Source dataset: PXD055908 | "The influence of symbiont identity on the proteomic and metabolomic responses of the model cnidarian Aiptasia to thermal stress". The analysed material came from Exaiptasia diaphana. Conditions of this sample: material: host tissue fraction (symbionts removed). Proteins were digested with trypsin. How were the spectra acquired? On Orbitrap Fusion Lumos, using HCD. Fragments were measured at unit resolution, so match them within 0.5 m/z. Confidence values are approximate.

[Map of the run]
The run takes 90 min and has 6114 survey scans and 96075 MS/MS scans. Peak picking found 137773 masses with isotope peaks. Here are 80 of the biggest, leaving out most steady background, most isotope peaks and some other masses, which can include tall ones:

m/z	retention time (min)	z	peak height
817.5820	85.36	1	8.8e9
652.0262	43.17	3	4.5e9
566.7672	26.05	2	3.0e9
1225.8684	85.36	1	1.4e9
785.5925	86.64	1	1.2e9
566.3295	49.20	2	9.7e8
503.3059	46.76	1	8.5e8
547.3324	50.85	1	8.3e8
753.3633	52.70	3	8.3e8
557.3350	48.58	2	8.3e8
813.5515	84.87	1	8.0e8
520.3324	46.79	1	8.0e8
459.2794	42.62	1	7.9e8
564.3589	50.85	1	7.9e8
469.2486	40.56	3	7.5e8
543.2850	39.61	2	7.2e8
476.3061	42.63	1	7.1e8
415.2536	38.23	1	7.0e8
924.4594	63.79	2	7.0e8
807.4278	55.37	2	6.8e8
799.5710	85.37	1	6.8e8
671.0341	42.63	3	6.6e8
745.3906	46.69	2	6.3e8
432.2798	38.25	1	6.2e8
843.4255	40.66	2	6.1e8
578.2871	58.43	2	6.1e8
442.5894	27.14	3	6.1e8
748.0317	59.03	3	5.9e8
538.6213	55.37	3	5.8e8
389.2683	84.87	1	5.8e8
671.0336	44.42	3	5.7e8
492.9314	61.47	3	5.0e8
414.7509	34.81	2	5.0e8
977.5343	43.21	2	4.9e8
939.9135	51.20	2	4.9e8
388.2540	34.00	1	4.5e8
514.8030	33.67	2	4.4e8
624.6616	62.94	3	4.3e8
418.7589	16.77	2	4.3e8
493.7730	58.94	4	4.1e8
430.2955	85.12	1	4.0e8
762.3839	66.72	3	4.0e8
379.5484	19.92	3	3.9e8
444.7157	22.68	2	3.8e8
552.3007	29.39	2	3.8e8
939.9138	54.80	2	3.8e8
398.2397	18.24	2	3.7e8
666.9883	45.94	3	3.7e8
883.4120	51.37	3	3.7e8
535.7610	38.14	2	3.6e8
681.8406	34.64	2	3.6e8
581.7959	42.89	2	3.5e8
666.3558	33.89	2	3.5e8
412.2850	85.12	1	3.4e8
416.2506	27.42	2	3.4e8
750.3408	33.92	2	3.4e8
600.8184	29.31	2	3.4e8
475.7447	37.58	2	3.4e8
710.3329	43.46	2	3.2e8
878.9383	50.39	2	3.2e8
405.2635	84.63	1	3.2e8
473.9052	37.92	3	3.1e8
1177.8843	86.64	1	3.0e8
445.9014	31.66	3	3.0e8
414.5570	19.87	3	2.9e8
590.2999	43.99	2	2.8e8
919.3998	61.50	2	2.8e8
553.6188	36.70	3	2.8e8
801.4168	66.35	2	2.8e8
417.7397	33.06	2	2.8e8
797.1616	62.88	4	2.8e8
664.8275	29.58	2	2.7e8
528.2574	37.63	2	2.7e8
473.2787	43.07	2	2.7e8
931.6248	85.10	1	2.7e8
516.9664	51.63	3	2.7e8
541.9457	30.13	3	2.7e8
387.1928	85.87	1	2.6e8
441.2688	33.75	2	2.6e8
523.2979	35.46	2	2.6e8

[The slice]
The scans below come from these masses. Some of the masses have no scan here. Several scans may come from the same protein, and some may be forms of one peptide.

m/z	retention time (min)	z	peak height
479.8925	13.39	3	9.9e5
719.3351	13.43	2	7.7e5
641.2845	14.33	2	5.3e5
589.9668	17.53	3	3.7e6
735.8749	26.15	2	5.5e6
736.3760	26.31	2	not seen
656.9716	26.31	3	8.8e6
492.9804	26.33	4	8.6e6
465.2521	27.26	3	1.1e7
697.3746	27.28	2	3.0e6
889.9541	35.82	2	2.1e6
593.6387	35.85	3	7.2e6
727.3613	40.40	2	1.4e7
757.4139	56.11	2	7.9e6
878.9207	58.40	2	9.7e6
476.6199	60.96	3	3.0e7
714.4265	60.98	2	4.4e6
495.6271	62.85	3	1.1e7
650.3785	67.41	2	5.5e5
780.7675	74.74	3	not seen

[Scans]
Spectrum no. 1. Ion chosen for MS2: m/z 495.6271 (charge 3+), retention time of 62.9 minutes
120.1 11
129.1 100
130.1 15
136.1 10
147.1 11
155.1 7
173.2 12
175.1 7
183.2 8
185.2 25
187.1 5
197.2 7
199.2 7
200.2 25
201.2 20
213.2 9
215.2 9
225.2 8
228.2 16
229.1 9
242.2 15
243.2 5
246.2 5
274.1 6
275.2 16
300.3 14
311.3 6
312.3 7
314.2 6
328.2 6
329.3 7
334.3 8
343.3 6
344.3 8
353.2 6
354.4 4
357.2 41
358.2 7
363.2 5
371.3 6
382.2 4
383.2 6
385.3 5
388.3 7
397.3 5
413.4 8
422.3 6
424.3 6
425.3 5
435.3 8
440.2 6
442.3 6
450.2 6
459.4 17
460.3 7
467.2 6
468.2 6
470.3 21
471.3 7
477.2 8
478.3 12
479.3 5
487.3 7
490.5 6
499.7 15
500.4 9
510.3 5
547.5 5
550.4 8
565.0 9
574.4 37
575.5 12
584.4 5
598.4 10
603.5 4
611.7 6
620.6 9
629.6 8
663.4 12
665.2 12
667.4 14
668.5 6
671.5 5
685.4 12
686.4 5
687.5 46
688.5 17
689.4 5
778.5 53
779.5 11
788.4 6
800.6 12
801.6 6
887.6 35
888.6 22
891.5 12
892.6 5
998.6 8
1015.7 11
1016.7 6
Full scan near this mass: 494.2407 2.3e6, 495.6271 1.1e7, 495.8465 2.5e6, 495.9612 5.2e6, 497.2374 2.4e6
Assigned peaks:
a1 or y1-H2O 129.1
y1 147.1
a2 200.2
b2 228.2
y2 275.2
a3 329.3
y6++ 344.3
b3 357.2
b3 isotope 358.2
y3 388.3
y4 459.4
y4 isotope 460.3
b4 470.3
b4 isotope 471.3
y10++ 565.0
y5 574.4
y5 isotope 575.5
b5 598.4
y11-H2O++ 620.6
y11++ 629.6
y12++ 665.2
b6-H2O 667.4
b6-H2O isotope 668.5
b6 685.4
b6 isotope 686.4
y6 687.5
y6 isotope 688.5
y7 800.6
y7 isotope 801.6
y8 887.6
y8 isotope 888.6
y9 1015.7
y9 isotope 1016.7
Proposed peptides: {"[Carbamidomethyl]-VAELQSLIDALKK": "90%"}
Protein: Uncharacterized protein (A0A913XCH2)

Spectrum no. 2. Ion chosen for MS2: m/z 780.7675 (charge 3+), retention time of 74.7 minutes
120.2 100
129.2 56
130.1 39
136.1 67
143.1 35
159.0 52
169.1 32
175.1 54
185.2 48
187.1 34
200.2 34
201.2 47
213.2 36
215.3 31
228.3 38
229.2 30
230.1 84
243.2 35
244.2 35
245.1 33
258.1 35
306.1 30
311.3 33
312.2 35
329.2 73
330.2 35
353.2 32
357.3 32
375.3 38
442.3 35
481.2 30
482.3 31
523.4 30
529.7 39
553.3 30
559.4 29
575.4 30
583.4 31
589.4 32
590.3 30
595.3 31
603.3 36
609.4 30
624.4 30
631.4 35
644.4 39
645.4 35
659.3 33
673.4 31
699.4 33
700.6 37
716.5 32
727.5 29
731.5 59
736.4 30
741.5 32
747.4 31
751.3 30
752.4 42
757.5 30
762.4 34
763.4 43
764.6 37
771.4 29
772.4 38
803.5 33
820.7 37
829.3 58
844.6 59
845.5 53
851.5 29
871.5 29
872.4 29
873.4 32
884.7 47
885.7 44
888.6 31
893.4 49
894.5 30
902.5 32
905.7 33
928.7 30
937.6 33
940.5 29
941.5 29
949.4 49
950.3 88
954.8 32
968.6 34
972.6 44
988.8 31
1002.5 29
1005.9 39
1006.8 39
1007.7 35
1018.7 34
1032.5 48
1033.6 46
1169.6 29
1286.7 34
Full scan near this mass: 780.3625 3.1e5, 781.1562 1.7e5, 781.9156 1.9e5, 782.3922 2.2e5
Assigned peaks:
y1 175.1
b2 230.1
b3 329.2
y3 375.3
b4 442.3
y5 603.3
y11++ 644.4
y12++ 700.6
y6 731.5
y14++ 829.3
y7 844.6
b8 940.5
y8 972.6
y11 1286.7
Proposed peptides: {"DNVILQQEISNLKIQLDSLR as its M+1 isotope": "95%"}
Protein: Uncharacterized protein (A0A913XCH2)

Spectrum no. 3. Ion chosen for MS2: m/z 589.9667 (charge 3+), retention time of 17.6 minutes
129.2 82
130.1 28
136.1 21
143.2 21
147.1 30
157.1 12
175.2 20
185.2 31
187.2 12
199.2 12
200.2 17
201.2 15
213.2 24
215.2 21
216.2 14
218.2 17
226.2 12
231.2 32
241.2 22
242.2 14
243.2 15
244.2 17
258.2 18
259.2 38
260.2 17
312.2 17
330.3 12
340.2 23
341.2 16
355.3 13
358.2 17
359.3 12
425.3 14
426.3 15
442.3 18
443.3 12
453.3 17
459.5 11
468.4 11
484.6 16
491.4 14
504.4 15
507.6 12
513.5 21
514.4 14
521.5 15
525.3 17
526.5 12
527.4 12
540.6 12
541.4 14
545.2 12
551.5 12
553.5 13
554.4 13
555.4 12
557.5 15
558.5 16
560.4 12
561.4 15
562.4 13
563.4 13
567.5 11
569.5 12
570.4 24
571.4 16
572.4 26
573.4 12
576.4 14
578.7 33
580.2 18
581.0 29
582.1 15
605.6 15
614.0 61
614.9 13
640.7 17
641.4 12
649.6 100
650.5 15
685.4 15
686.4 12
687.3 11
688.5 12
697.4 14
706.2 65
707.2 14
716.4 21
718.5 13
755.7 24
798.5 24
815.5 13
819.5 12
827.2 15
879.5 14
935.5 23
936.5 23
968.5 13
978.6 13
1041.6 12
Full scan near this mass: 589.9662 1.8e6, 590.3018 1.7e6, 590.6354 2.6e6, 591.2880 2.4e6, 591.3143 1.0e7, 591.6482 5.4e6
Assigned peaks:
y1-H2O 129.2
y1 147.1
y2 218.2
a2 231.2
b2 259.2
a3 330.3
y3 355.3
b3 358.2
y4 442.3
b4-H2O 453.3
y9++ 521.5
y5 570.4
y10++ 578.7
y11++ 614.0
y12++ 649.6
y6 685.4
y13++ 706.2
y14++ 755.7
y7 798.5
y9 1041.6
Proposed peptides: {"EEVLAANNEIDKSHAK": "99%"}
Protein: Uncharacterized protein (A0A913XCH2)

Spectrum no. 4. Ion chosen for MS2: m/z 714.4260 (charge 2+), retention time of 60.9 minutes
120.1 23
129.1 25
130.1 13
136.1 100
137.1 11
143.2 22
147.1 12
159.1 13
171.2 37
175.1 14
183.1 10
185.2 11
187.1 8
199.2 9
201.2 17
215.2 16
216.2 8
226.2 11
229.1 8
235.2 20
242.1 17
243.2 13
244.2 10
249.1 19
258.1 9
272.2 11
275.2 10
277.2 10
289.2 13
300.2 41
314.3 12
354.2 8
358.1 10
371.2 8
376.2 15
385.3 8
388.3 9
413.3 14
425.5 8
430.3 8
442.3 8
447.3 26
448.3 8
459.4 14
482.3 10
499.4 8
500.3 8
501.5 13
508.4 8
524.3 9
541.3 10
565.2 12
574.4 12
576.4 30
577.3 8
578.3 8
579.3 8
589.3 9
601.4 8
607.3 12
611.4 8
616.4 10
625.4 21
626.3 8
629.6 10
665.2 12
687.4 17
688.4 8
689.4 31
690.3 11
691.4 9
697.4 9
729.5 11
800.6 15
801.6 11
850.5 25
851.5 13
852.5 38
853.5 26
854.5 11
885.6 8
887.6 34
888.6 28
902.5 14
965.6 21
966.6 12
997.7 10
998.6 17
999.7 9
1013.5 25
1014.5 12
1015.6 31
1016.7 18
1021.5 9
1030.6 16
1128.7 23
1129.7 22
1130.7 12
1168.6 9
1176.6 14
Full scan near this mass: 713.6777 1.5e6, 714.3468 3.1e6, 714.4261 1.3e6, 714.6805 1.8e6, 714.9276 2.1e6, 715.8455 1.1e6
Compared with scan 1, this peptide measures about 57.02 Da lighter. The peaks in common include scan 1's y3, y4, y5, y6, y7, y8, y9 and y11++. Shifted by that mass: that scan's b2 to 171.2, b3 to 300.2, b4 to 413.3, b5 to 541.3.
Assigned peaks:
y1-H2O 129.1
a2 143.2
y1 147.1
b2 171.2
a3 272.2
y2 275.2
b3 300.2
y3-NH3 371.2
a4 385.3
y3 388.3
b4 413.3
y4-NH3 442.3
y4 459.4
y9-H2O++ 499.4
y9++ 508.4
b5-NH3 524.3
b5 541.3
y5 574.4
y11++ 629.6
y6 687.4
y6 isotope 688.4
y7 800.6
y8 887.6
y9-H2O 997.7
y9-NH3 998.6
y9-NH3 isotope 999.7
y9 1015.6
y9 isotope 1016.7
y10 1128.7
Proposed peptides: {"VAELQSLIDALKK": "99%"}
Protein: Uncharacterized protein (A0A913XCH2)

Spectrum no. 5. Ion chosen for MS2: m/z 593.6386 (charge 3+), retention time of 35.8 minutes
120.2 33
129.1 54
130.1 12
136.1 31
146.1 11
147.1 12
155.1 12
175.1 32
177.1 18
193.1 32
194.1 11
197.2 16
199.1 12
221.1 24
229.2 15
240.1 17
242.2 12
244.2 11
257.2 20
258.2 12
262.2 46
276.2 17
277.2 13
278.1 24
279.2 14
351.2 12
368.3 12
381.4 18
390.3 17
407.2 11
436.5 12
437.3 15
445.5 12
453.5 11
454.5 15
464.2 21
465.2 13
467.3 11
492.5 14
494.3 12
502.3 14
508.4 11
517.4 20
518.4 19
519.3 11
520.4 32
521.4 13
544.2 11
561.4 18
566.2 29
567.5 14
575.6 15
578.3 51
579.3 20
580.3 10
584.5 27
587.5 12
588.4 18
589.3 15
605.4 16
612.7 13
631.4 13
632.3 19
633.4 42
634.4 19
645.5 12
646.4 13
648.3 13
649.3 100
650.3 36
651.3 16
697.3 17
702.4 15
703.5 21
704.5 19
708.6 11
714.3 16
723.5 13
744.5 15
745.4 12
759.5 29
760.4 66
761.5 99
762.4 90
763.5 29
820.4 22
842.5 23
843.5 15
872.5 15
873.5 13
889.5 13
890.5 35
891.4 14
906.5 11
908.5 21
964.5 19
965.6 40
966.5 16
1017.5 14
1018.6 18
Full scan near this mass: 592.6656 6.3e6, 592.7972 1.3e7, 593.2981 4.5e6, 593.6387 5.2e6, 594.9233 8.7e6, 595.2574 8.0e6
Assigned peaks:
Imm-Y 136.1
y1 175.1
y2-H2O 244.2
y2 262.2
b3 407.2
b7++ 445.5
y4 464.2
b4-H2O 502.3
b4 520.4
b4 isotope 521.4
y5 578.3
y5 isotope 579.3
y6-NH3 632.3
b5 633.4
b5 isotope 634.4
y6 649.3
y6 isotope 650.3
y13++ or b6-NH3 744.5
b13++ 759.5
b6 761.5
b7 889.5
y8 890.5
y8 isotope 891.4
b8 1017.5
y9 1018.6
Proposed peptides: {"KYDILQQQLANSDSR": "99%"}
Protein: Uncharacterized protein (A0A913XCH2)

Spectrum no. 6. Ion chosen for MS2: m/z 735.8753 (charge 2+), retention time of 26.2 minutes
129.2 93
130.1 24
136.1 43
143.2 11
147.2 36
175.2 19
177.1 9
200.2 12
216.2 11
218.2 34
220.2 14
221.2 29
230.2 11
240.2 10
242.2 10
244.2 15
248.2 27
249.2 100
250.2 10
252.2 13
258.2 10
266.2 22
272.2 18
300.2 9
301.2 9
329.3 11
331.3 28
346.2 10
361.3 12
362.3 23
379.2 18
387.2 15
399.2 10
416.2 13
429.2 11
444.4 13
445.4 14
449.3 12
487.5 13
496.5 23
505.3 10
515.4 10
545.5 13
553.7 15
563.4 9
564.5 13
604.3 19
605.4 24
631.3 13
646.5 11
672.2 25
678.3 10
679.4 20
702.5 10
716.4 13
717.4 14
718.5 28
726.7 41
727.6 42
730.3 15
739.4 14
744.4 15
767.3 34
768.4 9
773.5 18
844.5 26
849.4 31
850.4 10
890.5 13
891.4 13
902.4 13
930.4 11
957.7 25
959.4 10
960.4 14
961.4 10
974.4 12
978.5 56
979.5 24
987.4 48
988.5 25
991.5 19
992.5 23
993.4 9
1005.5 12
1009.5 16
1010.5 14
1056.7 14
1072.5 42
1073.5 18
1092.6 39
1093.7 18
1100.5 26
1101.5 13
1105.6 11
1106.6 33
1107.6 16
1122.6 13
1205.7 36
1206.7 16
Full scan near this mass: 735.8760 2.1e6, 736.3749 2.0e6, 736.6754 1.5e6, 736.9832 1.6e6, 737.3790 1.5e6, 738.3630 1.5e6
Assigned peaks:
y1-H2O 129.2
y1 147.2
y2-H2O 200.2
y2 218.2
b2-H2O 248.2
b2-NH3 249.2
b2 266.2
y3 331.3
b3-H2O 361.3
b3-NH3 362.3
b3 379.2
y4 444.4
b4-NH3 449.3
y5 545.5
b5-H2O 563.4
y6 646.5
b6-H2O 678.3
b6-NH3 679.4
prec-H2O++ 726.7
y8 890.5
y9 1005.5
b9-H2O 1009.5
y10 1092.6
y10 isotope 1093.7
b10-H2O 1122.6
y11 1205.7
y11 isotope 1206.7
Proposed peptides: {"QHLSDDETTILAK": "99%"}
Protein: Uncharacterized protein (A0A913XCH2)

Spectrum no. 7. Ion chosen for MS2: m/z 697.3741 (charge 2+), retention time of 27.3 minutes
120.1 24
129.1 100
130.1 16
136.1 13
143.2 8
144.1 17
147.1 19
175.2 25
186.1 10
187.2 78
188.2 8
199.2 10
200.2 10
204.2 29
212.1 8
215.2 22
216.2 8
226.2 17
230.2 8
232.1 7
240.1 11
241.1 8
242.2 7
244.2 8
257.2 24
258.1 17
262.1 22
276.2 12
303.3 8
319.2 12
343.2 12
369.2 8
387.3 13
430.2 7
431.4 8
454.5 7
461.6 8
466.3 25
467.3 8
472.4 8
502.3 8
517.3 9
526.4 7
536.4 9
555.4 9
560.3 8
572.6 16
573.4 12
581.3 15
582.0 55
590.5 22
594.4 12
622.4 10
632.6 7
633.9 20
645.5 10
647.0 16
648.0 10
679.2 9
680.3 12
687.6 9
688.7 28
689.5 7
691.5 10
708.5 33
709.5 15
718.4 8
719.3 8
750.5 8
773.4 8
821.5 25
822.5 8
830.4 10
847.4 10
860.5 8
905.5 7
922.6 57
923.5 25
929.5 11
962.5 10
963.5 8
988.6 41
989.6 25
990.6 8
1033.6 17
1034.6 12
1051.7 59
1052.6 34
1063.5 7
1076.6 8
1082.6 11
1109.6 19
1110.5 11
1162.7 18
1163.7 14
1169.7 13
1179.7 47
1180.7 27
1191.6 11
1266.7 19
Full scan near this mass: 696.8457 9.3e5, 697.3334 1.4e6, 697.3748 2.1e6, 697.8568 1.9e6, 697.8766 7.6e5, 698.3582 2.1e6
Assigned peaks:
Imm-Y 136.1
y1 175.2
a2 187.2
b2 215.2
y2 303.3
b3 343.2
y3 466.3
y3 isotope 467.3
b4 472.4
y8++ 526.4
y9++ 590.5
y4 594.4
y10++ 647.0
y5 708.5
y5 isotope 709.5
y6 821.5
y6 isotope 822.5
y7-NH3 905.5
y7 922.6
y7 isotope 923.5
y8-H2O 1033.6
y8 1051.7
y8 isotope 1052.6
a9 1063.5
y9 1179.7
y9 isotope 1180.7
Proposed peptides: {"TLQETINQYKR": "99%"}
Protein: Uncharacterized protein (A0A913XCH2)

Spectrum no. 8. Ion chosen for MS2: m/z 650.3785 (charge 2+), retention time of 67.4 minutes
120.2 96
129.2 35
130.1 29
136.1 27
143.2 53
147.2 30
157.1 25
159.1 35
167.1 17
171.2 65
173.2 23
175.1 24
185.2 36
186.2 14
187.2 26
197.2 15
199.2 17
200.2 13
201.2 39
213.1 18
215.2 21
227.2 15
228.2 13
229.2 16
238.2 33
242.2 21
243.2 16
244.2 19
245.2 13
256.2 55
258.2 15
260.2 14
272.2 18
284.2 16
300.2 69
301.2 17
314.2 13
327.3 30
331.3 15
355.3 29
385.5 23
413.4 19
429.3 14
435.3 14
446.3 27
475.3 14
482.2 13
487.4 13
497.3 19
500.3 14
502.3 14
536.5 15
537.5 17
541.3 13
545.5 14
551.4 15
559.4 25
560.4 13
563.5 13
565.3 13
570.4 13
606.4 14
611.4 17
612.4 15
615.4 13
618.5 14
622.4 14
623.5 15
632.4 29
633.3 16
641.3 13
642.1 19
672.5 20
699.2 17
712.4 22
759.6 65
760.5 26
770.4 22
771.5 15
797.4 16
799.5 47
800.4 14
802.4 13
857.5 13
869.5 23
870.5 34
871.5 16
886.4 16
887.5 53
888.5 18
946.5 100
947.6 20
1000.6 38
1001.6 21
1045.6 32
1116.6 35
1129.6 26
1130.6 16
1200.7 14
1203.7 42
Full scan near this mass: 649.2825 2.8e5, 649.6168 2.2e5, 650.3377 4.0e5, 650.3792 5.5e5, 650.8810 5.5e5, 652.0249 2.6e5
Against scan 4, the neutral mass is about 128.10 Da lighter. The peaks in common include scan 4's b2, b3, b4, b5 and y1. Moved by the same mass: that scan's y3 to 260.2 (y2 here), y4 to 331.3 (y3 here), y5 to 446.3 (y4 here), y6 to 559.4 (y5 here), y7 to 672.5 (y6 here).
Assigned peaks:
y1-H2O 129.2
a2 143.2
y1 147.2
b2 171.2
y2-H2O 242.2
y2 260.2
a3 272.2
b3 300.2
y3-NH3 314.2
y3 331.3
b4 413.4
y4-NH3 429.3
y4 446.3
b5 541.3
y5 559.4
y10++ 565.3
b6-NH3 611.4
y6 672.5
y7 759.6
y7 isotope 760.5
y8-H2O 869.5
y8 887.5
y8 isotope 888.5
y9 1000.6
y9 isotope 1001.6
y10 1129.6
y10 isotope 1130.6
y11 1200.7
Proposed peptides: {"VAELQSLIDALK": "99%"}
Protein: Uncharacterized protein (A0A913XCH2)

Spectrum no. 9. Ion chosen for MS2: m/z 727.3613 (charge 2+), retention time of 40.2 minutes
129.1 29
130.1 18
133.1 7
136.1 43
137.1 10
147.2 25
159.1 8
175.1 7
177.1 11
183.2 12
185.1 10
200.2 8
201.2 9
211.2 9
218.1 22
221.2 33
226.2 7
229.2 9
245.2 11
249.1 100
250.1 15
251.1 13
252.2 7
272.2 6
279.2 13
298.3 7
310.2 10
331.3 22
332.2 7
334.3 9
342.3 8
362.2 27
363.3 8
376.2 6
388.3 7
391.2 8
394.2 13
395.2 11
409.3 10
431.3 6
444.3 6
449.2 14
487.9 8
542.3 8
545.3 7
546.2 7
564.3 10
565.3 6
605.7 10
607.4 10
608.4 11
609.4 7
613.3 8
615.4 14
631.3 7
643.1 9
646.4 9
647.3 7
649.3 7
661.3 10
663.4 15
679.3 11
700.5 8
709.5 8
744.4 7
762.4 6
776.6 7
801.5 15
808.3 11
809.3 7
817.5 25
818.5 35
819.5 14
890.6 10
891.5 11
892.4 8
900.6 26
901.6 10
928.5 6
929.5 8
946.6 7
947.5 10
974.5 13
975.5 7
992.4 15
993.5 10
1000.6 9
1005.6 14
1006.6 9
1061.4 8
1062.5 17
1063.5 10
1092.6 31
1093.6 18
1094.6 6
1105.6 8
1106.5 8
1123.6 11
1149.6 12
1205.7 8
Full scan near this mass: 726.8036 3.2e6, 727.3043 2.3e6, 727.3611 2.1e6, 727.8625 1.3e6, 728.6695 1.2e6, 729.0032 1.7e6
Against scan 6, the neutral mass is about 17.03 Da lighter. Shared peaks include that scan's y3, y4, y5, y6, y8, y9, y10 and y11. Shifted by that mass: that scan's b2 to 249.1, b3 to 362.2.
Assigned peaks:
y1-H2O 129.1
y1 147.2
y2-H2O 200.2
y2-NH3 201.2
y2 218.1
a2 221.2
b2 249.1
y3 331.3
a3 334.3
b3 362.2
b3 isotope 363.3
y7++ 388.3
b4-H2O 431.3
y4 444.3
b4 449.2
y5 545.3
b5 564.3
y6 646.4
b6-H2O 661.3
b6 679.3
b7 808.3
b7 isotope 809.3
y8 890.6
b8-H2O 891.5
b9-H2O 992.4
y9 1005.6
y9 isotope 1006.6
y10 1092.6
y10 isotope 1093.6
b10-H2O 1105.6
b10 1123.6
y11 1205.7
Proposed peptides: {"[Gln->pyro-Glu]-QHLSDDETTILAK": "99%"}
Protein: Uncharacterized protein (A0A913XCH2)

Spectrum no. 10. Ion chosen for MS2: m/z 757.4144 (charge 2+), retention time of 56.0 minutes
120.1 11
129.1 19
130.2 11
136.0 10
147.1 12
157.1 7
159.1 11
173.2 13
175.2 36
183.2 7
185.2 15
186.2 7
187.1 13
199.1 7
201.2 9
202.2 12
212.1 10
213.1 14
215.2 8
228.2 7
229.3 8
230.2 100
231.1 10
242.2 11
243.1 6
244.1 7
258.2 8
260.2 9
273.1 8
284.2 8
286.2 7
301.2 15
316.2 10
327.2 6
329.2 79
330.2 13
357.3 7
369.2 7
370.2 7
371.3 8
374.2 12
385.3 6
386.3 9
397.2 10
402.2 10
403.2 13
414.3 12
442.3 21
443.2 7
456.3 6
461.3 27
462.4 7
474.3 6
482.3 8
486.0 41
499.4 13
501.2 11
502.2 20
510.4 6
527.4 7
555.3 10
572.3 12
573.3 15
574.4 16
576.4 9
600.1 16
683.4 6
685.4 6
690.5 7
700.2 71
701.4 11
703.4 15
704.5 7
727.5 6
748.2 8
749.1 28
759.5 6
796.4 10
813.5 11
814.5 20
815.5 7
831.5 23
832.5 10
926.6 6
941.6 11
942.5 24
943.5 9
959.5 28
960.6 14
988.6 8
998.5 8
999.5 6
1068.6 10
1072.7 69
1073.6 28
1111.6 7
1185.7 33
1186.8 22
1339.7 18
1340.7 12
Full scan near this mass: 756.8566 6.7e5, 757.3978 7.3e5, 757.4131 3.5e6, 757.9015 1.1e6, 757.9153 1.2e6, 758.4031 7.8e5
Assigned peaks:
y1-H2O 129.1
y1 147.1
a2 202.2
b2-H2O 212.1
b2-NH3 213.1
b2 230.2
y2-H2O 242.2
y2 260.2
a3 301.2
b3 329.2
y3-NH3 357.3
y3 374.2
a4 414.3
b4 442.3
y4 461.3
y4 isotope 462.4
a5 527.4
b5 555.3
y5 574.4
b6 683.4
y6-H2O 685.4
y12++ 700.2
y6 703.4
y6 isotope 704.5
y7-H2O 813.5
y7-NH3 814.5
y7-NH3 isotope 815.5
y7 831.5
y7 isotope 832.5
y8-H2O 941.6
y8-NH3 942.5
y8-NH3 isotope 943.5
y8 959.5
y8 isotope 960.6
y9 1072.7
y9 isotope 1073.6
y10 1185.7
y10 isotope 1186.8
Proposed peptides: {"DNVILQQEISNLK": "99%"}
Protein: Uncharacterized protein (A0A913XCH2)

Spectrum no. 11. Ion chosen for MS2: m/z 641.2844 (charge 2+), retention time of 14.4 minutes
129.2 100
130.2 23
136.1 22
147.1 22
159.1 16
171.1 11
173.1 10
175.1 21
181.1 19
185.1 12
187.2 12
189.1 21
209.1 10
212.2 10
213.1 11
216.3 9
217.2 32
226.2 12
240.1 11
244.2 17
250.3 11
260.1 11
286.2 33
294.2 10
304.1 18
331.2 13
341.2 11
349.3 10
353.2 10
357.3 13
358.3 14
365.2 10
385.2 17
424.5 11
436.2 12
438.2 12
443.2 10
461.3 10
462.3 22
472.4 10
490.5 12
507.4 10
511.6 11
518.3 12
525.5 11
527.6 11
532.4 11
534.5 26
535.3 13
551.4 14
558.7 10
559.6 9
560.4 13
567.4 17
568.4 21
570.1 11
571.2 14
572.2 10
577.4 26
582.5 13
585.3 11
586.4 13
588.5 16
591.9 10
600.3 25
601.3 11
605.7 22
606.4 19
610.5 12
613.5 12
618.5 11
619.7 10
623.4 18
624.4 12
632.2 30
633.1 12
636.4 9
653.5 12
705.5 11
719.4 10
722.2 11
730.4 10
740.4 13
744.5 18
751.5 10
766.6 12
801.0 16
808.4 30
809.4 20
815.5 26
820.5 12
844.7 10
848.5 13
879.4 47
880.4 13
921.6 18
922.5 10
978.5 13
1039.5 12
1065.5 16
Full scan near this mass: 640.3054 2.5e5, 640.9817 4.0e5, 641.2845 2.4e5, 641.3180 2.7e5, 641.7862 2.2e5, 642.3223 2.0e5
Assigned peaks:
y1-H2O 129.2
y1 147.1
a2 189.1
b2 217.2
b3-H2O 286.2
y2 294.2
b3 304.1
y3 365.2
b4-H2O 385.2
y4 436.2
y5 507.4
y6 636.4
y8 808.4
y8 isotope 809.4
y9 879.4
y9 isotope 880.4
y10 978.5
y11 1065.5
Proposed peptides: {"SESVAGDEAAAM[Oxidation]K": "99%"}
Protein: Uncharacterized protein (A0A913XCH2)

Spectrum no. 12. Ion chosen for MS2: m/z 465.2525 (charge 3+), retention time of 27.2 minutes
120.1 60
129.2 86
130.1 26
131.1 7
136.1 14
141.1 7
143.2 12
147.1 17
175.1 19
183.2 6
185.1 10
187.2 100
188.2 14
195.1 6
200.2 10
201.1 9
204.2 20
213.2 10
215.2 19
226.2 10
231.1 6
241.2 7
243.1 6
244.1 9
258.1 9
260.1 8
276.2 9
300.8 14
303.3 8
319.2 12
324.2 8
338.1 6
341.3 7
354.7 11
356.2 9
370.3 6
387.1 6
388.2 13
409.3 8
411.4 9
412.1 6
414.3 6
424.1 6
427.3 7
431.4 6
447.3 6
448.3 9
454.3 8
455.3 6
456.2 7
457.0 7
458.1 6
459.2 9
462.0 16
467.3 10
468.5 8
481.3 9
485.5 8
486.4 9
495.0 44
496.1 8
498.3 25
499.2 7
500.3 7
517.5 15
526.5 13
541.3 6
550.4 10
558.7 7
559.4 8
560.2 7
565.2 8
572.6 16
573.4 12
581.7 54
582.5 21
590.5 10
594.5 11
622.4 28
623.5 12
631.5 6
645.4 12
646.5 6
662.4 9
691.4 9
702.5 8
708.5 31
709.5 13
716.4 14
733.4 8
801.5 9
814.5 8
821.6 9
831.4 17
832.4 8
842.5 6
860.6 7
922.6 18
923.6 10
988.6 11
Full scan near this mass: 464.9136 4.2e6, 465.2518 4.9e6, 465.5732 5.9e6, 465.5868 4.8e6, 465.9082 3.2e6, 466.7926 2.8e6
Same neutral mass as scan 7, in a different charge state and at about the same time. Shared peaks include scan 7's y1, y2, y4, y5, y6, y7, y8++ and y9++.
Assigned peaks:
Imm-Y 136.1
y1 175.1
a2 187.2
b2 215.2
y2 303.3
y5++ 354.7
y6++ 411.4
y3-H2O 448.3
b4-H2O 454.3
y7++ 462.0
y8++ 526.5
y9++ 590.5
y4 594.5
y5 708.5
y5 isotope 709.5
y6 821.6
y7 922.6
y7 isotope 923.6
Proposed peptides: {"TLQETINQYKR": "99%"}
Protein: Uncharacterized protein (A0A913XCH2)

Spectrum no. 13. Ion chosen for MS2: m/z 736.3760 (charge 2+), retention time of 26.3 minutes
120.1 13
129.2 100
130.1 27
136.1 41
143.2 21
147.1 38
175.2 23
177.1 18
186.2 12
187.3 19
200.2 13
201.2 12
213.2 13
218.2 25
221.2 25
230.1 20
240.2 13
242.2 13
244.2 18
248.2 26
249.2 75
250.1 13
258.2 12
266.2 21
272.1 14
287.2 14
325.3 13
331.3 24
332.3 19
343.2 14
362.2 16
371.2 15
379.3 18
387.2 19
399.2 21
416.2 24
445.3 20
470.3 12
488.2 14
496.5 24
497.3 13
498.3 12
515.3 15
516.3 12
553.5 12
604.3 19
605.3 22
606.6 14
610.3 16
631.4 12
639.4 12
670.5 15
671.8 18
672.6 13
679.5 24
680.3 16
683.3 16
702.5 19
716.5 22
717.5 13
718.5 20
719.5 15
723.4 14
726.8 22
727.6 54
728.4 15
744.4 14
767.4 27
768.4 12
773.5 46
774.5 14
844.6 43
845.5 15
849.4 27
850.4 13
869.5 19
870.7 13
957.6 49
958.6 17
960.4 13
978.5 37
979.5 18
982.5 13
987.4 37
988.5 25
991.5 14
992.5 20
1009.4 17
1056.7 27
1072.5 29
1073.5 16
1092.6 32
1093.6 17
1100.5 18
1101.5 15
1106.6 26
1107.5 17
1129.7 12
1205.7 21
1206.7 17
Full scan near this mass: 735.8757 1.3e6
Assigned peaks:
y1-H2O 129.2
y1 147.1
y2-H2O 200.2
y2 218.2
b2-H2O 248.2
b2-NH3 249.2
b2 266.2
y3 331.3
b3-NH3 362.2
b3 379.3
b9-H2O 1009.4
y10 1092.6
y10 isotope 1093.6
y11 1205.7
y11 isotope 1206.7
Proposed peptides: {"QHLSDDETTILAK as its M+1 isotope": "99%"}
Protein: Uncharacterized protein (A0A913XCH2)

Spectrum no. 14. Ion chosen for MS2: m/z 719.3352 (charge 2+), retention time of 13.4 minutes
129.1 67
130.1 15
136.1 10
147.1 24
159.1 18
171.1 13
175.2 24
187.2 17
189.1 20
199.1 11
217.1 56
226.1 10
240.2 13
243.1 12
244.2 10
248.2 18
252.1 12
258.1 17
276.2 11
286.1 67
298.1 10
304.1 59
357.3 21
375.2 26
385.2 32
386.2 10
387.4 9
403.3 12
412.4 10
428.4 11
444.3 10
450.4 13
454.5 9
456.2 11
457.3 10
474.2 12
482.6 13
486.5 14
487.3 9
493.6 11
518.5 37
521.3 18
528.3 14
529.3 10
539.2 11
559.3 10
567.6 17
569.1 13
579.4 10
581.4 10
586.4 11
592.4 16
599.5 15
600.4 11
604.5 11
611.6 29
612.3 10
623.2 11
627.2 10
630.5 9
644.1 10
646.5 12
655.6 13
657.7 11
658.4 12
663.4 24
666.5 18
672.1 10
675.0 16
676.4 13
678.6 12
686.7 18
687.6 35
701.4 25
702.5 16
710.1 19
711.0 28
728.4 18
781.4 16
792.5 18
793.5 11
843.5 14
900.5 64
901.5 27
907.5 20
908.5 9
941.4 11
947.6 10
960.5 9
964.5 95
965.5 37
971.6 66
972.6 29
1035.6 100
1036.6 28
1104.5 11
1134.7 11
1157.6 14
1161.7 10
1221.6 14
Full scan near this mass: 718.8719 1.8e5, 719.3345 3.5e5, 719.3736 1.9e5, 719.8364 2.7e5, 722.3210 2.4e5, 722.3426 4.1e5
Relative to scan 11, this peptide measures about 156.10 Da heavier. Shared peaks include scan 11's b2 and b3. Moved by the same mass: scan 11's y2 to 450.4 (y3 here), y3 to 521.3 (y4 here), y4 to 592.4 (y5 here), y5 to 663.4 (y6 here), y6 to 792.5 (y7 here).
Assigned peaks:
y1 175.2
a2 189.1
b2-H2O 199.1
b2 217.1
a3 276.2
b3-H2O 286.1
b3 304.1
a4 375.2
b4-H2O 385.2
b4-H2O isotope 386.2
b4 403.3
y3 450.4
y8++ 454.5
b5-H2O 456.2
b5 474.2
y10++ 518.5
y4 521.3
y5 592.4
y12++ 611.6
y6 663.4
y7 792.5
y7 isotope 793.5
y8 907.5
y8 isotope 908.5
y9 964.5
y9 isotope 965.5
y10 1035.6
y10 isotope 1036.6
y11 1134.7
y12 1221.6
Proposed peptides: {"SESVAGDEAAAM[Oxidation]KR": "99%"}
Protein: Uncharacterized protein (A0A913XCH2)

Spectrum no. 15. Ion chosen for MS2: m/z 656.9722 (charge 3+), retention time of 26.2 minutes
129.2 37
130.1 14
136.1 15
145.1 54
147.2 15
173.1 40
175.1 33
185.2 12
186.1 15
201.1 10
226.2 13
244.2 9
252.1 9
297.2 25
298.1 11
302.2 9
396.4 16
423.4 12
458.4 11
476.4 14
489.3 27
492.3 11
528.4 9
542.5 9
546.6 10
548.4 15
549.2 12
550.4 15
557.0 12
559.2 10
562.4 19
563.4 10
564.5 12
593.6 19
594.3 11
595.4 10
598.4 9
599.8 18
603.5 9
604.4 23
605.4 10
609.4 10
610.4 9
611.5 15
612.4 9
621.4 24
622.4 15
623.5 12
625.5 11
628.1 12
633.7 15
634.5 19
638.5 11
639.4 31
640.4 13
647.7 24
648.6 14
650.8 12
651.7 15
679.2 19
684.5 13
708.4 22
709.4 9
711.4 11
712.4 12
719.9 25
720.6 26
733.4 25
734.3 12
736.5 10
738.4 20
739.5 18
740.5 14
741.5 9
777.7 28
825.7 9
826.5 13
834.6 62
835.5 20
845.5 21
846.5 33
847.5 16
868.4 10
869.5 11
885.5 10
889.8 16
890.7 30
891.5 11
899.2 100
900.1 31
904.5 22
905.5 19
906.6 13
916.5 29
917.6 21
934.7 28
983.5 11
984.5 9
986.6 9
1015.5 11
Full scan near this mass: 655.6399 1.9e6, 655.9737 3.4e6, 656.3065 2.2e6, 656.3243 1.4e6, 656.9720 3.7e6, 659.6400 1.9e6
Assigned peaks:
a2 145.1
b2 173.1
y1 175.1
b3 302.2
y4 489.3
y8++ 492.3
b10++ 562.4
y5 604.4
y5 isotope 605.4
y10++ 628.1
y11++ 684.5
y6 733.4
y6 isotope 734.3
y13++ 777.7
y14++ 834.6
y7 846.5
y7 isotope 847.5
y15++ 899.2
y16++ 934.7
y8 983.5
b9 986.6
Proposed peptides: {"TAENDALRDHLEDAQDR": "99%"}
Protein: Uncharacterized protein (A0A913XCH2)

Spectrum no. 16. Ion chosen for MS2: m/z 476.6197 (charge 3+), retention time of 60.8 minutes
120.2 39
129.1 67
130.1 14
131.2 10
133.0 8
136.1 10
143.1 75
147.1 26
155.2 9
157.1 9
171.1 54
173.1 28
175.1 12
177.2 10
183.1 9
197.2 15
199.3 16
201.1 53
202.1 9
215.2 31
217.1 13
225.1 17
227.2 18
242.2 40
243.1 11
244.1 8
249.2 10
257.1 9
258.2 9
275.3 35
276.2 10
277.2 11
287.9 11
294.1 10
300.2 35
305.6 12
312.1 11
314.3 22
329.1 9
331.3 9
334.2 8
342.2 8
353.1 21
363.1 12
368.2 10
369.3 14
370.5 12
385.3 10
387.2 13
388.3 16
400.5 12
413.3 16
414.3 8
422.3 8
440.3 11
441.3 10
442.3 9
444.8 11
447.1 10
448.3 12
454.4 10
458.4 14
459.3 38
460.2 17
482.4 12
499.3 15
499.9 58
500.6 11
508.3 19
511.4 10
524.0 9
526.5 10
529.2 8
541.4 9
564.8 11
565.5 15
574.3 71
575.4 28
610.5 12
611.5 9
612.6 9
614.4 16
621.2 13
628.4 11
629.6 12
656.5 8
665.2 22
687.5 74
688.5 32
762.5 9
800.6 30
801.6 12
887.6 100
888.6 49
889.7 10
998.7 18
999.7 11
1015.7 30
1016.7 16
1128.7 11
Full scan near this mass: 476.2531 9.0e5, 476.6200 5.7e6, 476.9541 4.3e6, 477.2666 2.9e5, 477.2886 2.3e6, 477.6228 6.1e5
Same neutral mass as scan 4, in a different charge state and at about the same time. Recurring here: that scan's y5, y6, y7, y8, y9, y9++, y10 and y11++.
Assigned peaks:
y1-H2O 129.1
a2 143.1
y1 147.1
b2 171.1
y2 275.3
y5++ 287.9
b3 300.2
y3 388.3
b4 413.3
y4 459.3
y9++ 508.3
b5 541.4
y10++ 564.8
y5 574.3
y5 isotope 575.4
b6 628.4
y11++ 629.6
y12++ 665.2
y6 687.5
y6 isotope 688.5
y7 800.6
y7 isotope 801.6
y8 887.6
y8 isotope 888.6
y9 1015.7
y9 isotope 1016.7
y10 1128.7
Proposed peptides: {"VAELQSLIDALKK": "99%"}
Protein: Uncharacterized protein (A0A913XCH2)

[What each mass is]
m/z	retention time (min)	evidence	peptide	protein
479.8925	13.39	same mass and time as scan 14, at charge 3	SESVAGDEAAAM[Oxidation]KR	Uncharacterized protein (A0A913XCH2)
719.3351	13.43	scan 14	SESVAGDEAAAM[Oxidation]KR	Uncharacterized protein (A0A913XCH2)
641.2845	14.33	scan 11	SESVAGDEAAAM[Oxidation]K	Uncharacterized protein (A0A913XCH2)
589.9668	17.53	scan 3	EEVLAANNEIDKSHAK	Uncharacterized protein (A0A913XCH2)
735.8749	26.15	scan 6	QHLSDDETTILAK	Uncharacterized protein (A0A913XCH2)
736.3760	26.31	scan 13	QHLSDDETTILAK as its M+1 isotope	Uncharacterized protein (A0A913XCH2)
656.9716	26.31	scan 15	TAENDALRDHLEDAQDR	Uncharacterized protein (A0A913XCH2)
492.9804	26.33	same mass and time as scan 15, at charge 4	TAENDALRDHLEDAQDR	Uncharacterized protein (A0A913XCH2)
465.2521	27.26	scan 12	TLQETINQYKR	Uncharacterized protein (A0A913XCH2)
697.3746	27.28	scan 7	TLQETINQYKR	Uncharacterized protein (A0A913XCH2)
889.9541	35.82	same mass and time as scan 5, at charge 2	KYDILQQQLANSDSR	Uncharacterized protein (A0A913XCH2)
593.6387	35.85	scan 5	KYDILQQQLANSDSR	Uncharacterized protein (A0A913XCH2)
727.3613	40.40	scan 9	[Gln->pyro-Glu]-QHLSDDETTILAK	Uncharacterized protein (A0A913XCH2)
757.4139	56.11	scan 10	DNVILQQEISNLK	Uncharacterized protein (A0A913XCH2)
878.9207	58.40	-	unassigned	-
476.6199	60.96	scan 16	VAELQSLIDALKK	Uncharacterized protein (A0A913XCH2)
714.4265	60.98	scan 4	VAELQSLIDALKK	Uncharacterized protein (A0A913XCH2)
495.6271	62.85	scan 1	[Carbamidomethyl]-VAELQSLIDALKK	Uncharacterized protein (A0A913XCH2)
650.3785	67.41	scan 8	VAELQSLIDALK	Uncharacterized protein (A0A913XCH2)
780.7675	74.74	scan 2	DNVILQQEISNLKIQLDSLR as its M+1 isotope	Uncharacterized protein (A0A913XCH2)

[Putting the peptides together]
- Scans 1, 2, 3, 4, 5, 6, 7, 8, 9, 10, 11, 12, 13, 14, 15 and 16: 11 peptides of Uncharacterized protein (A0A913XCH2). These scans cover residues 1752-1767, 1780-1809, 1852-1864, 1878-1891, 1944-1954, 1997-2016 and 2032-2046 of its 3012 residues.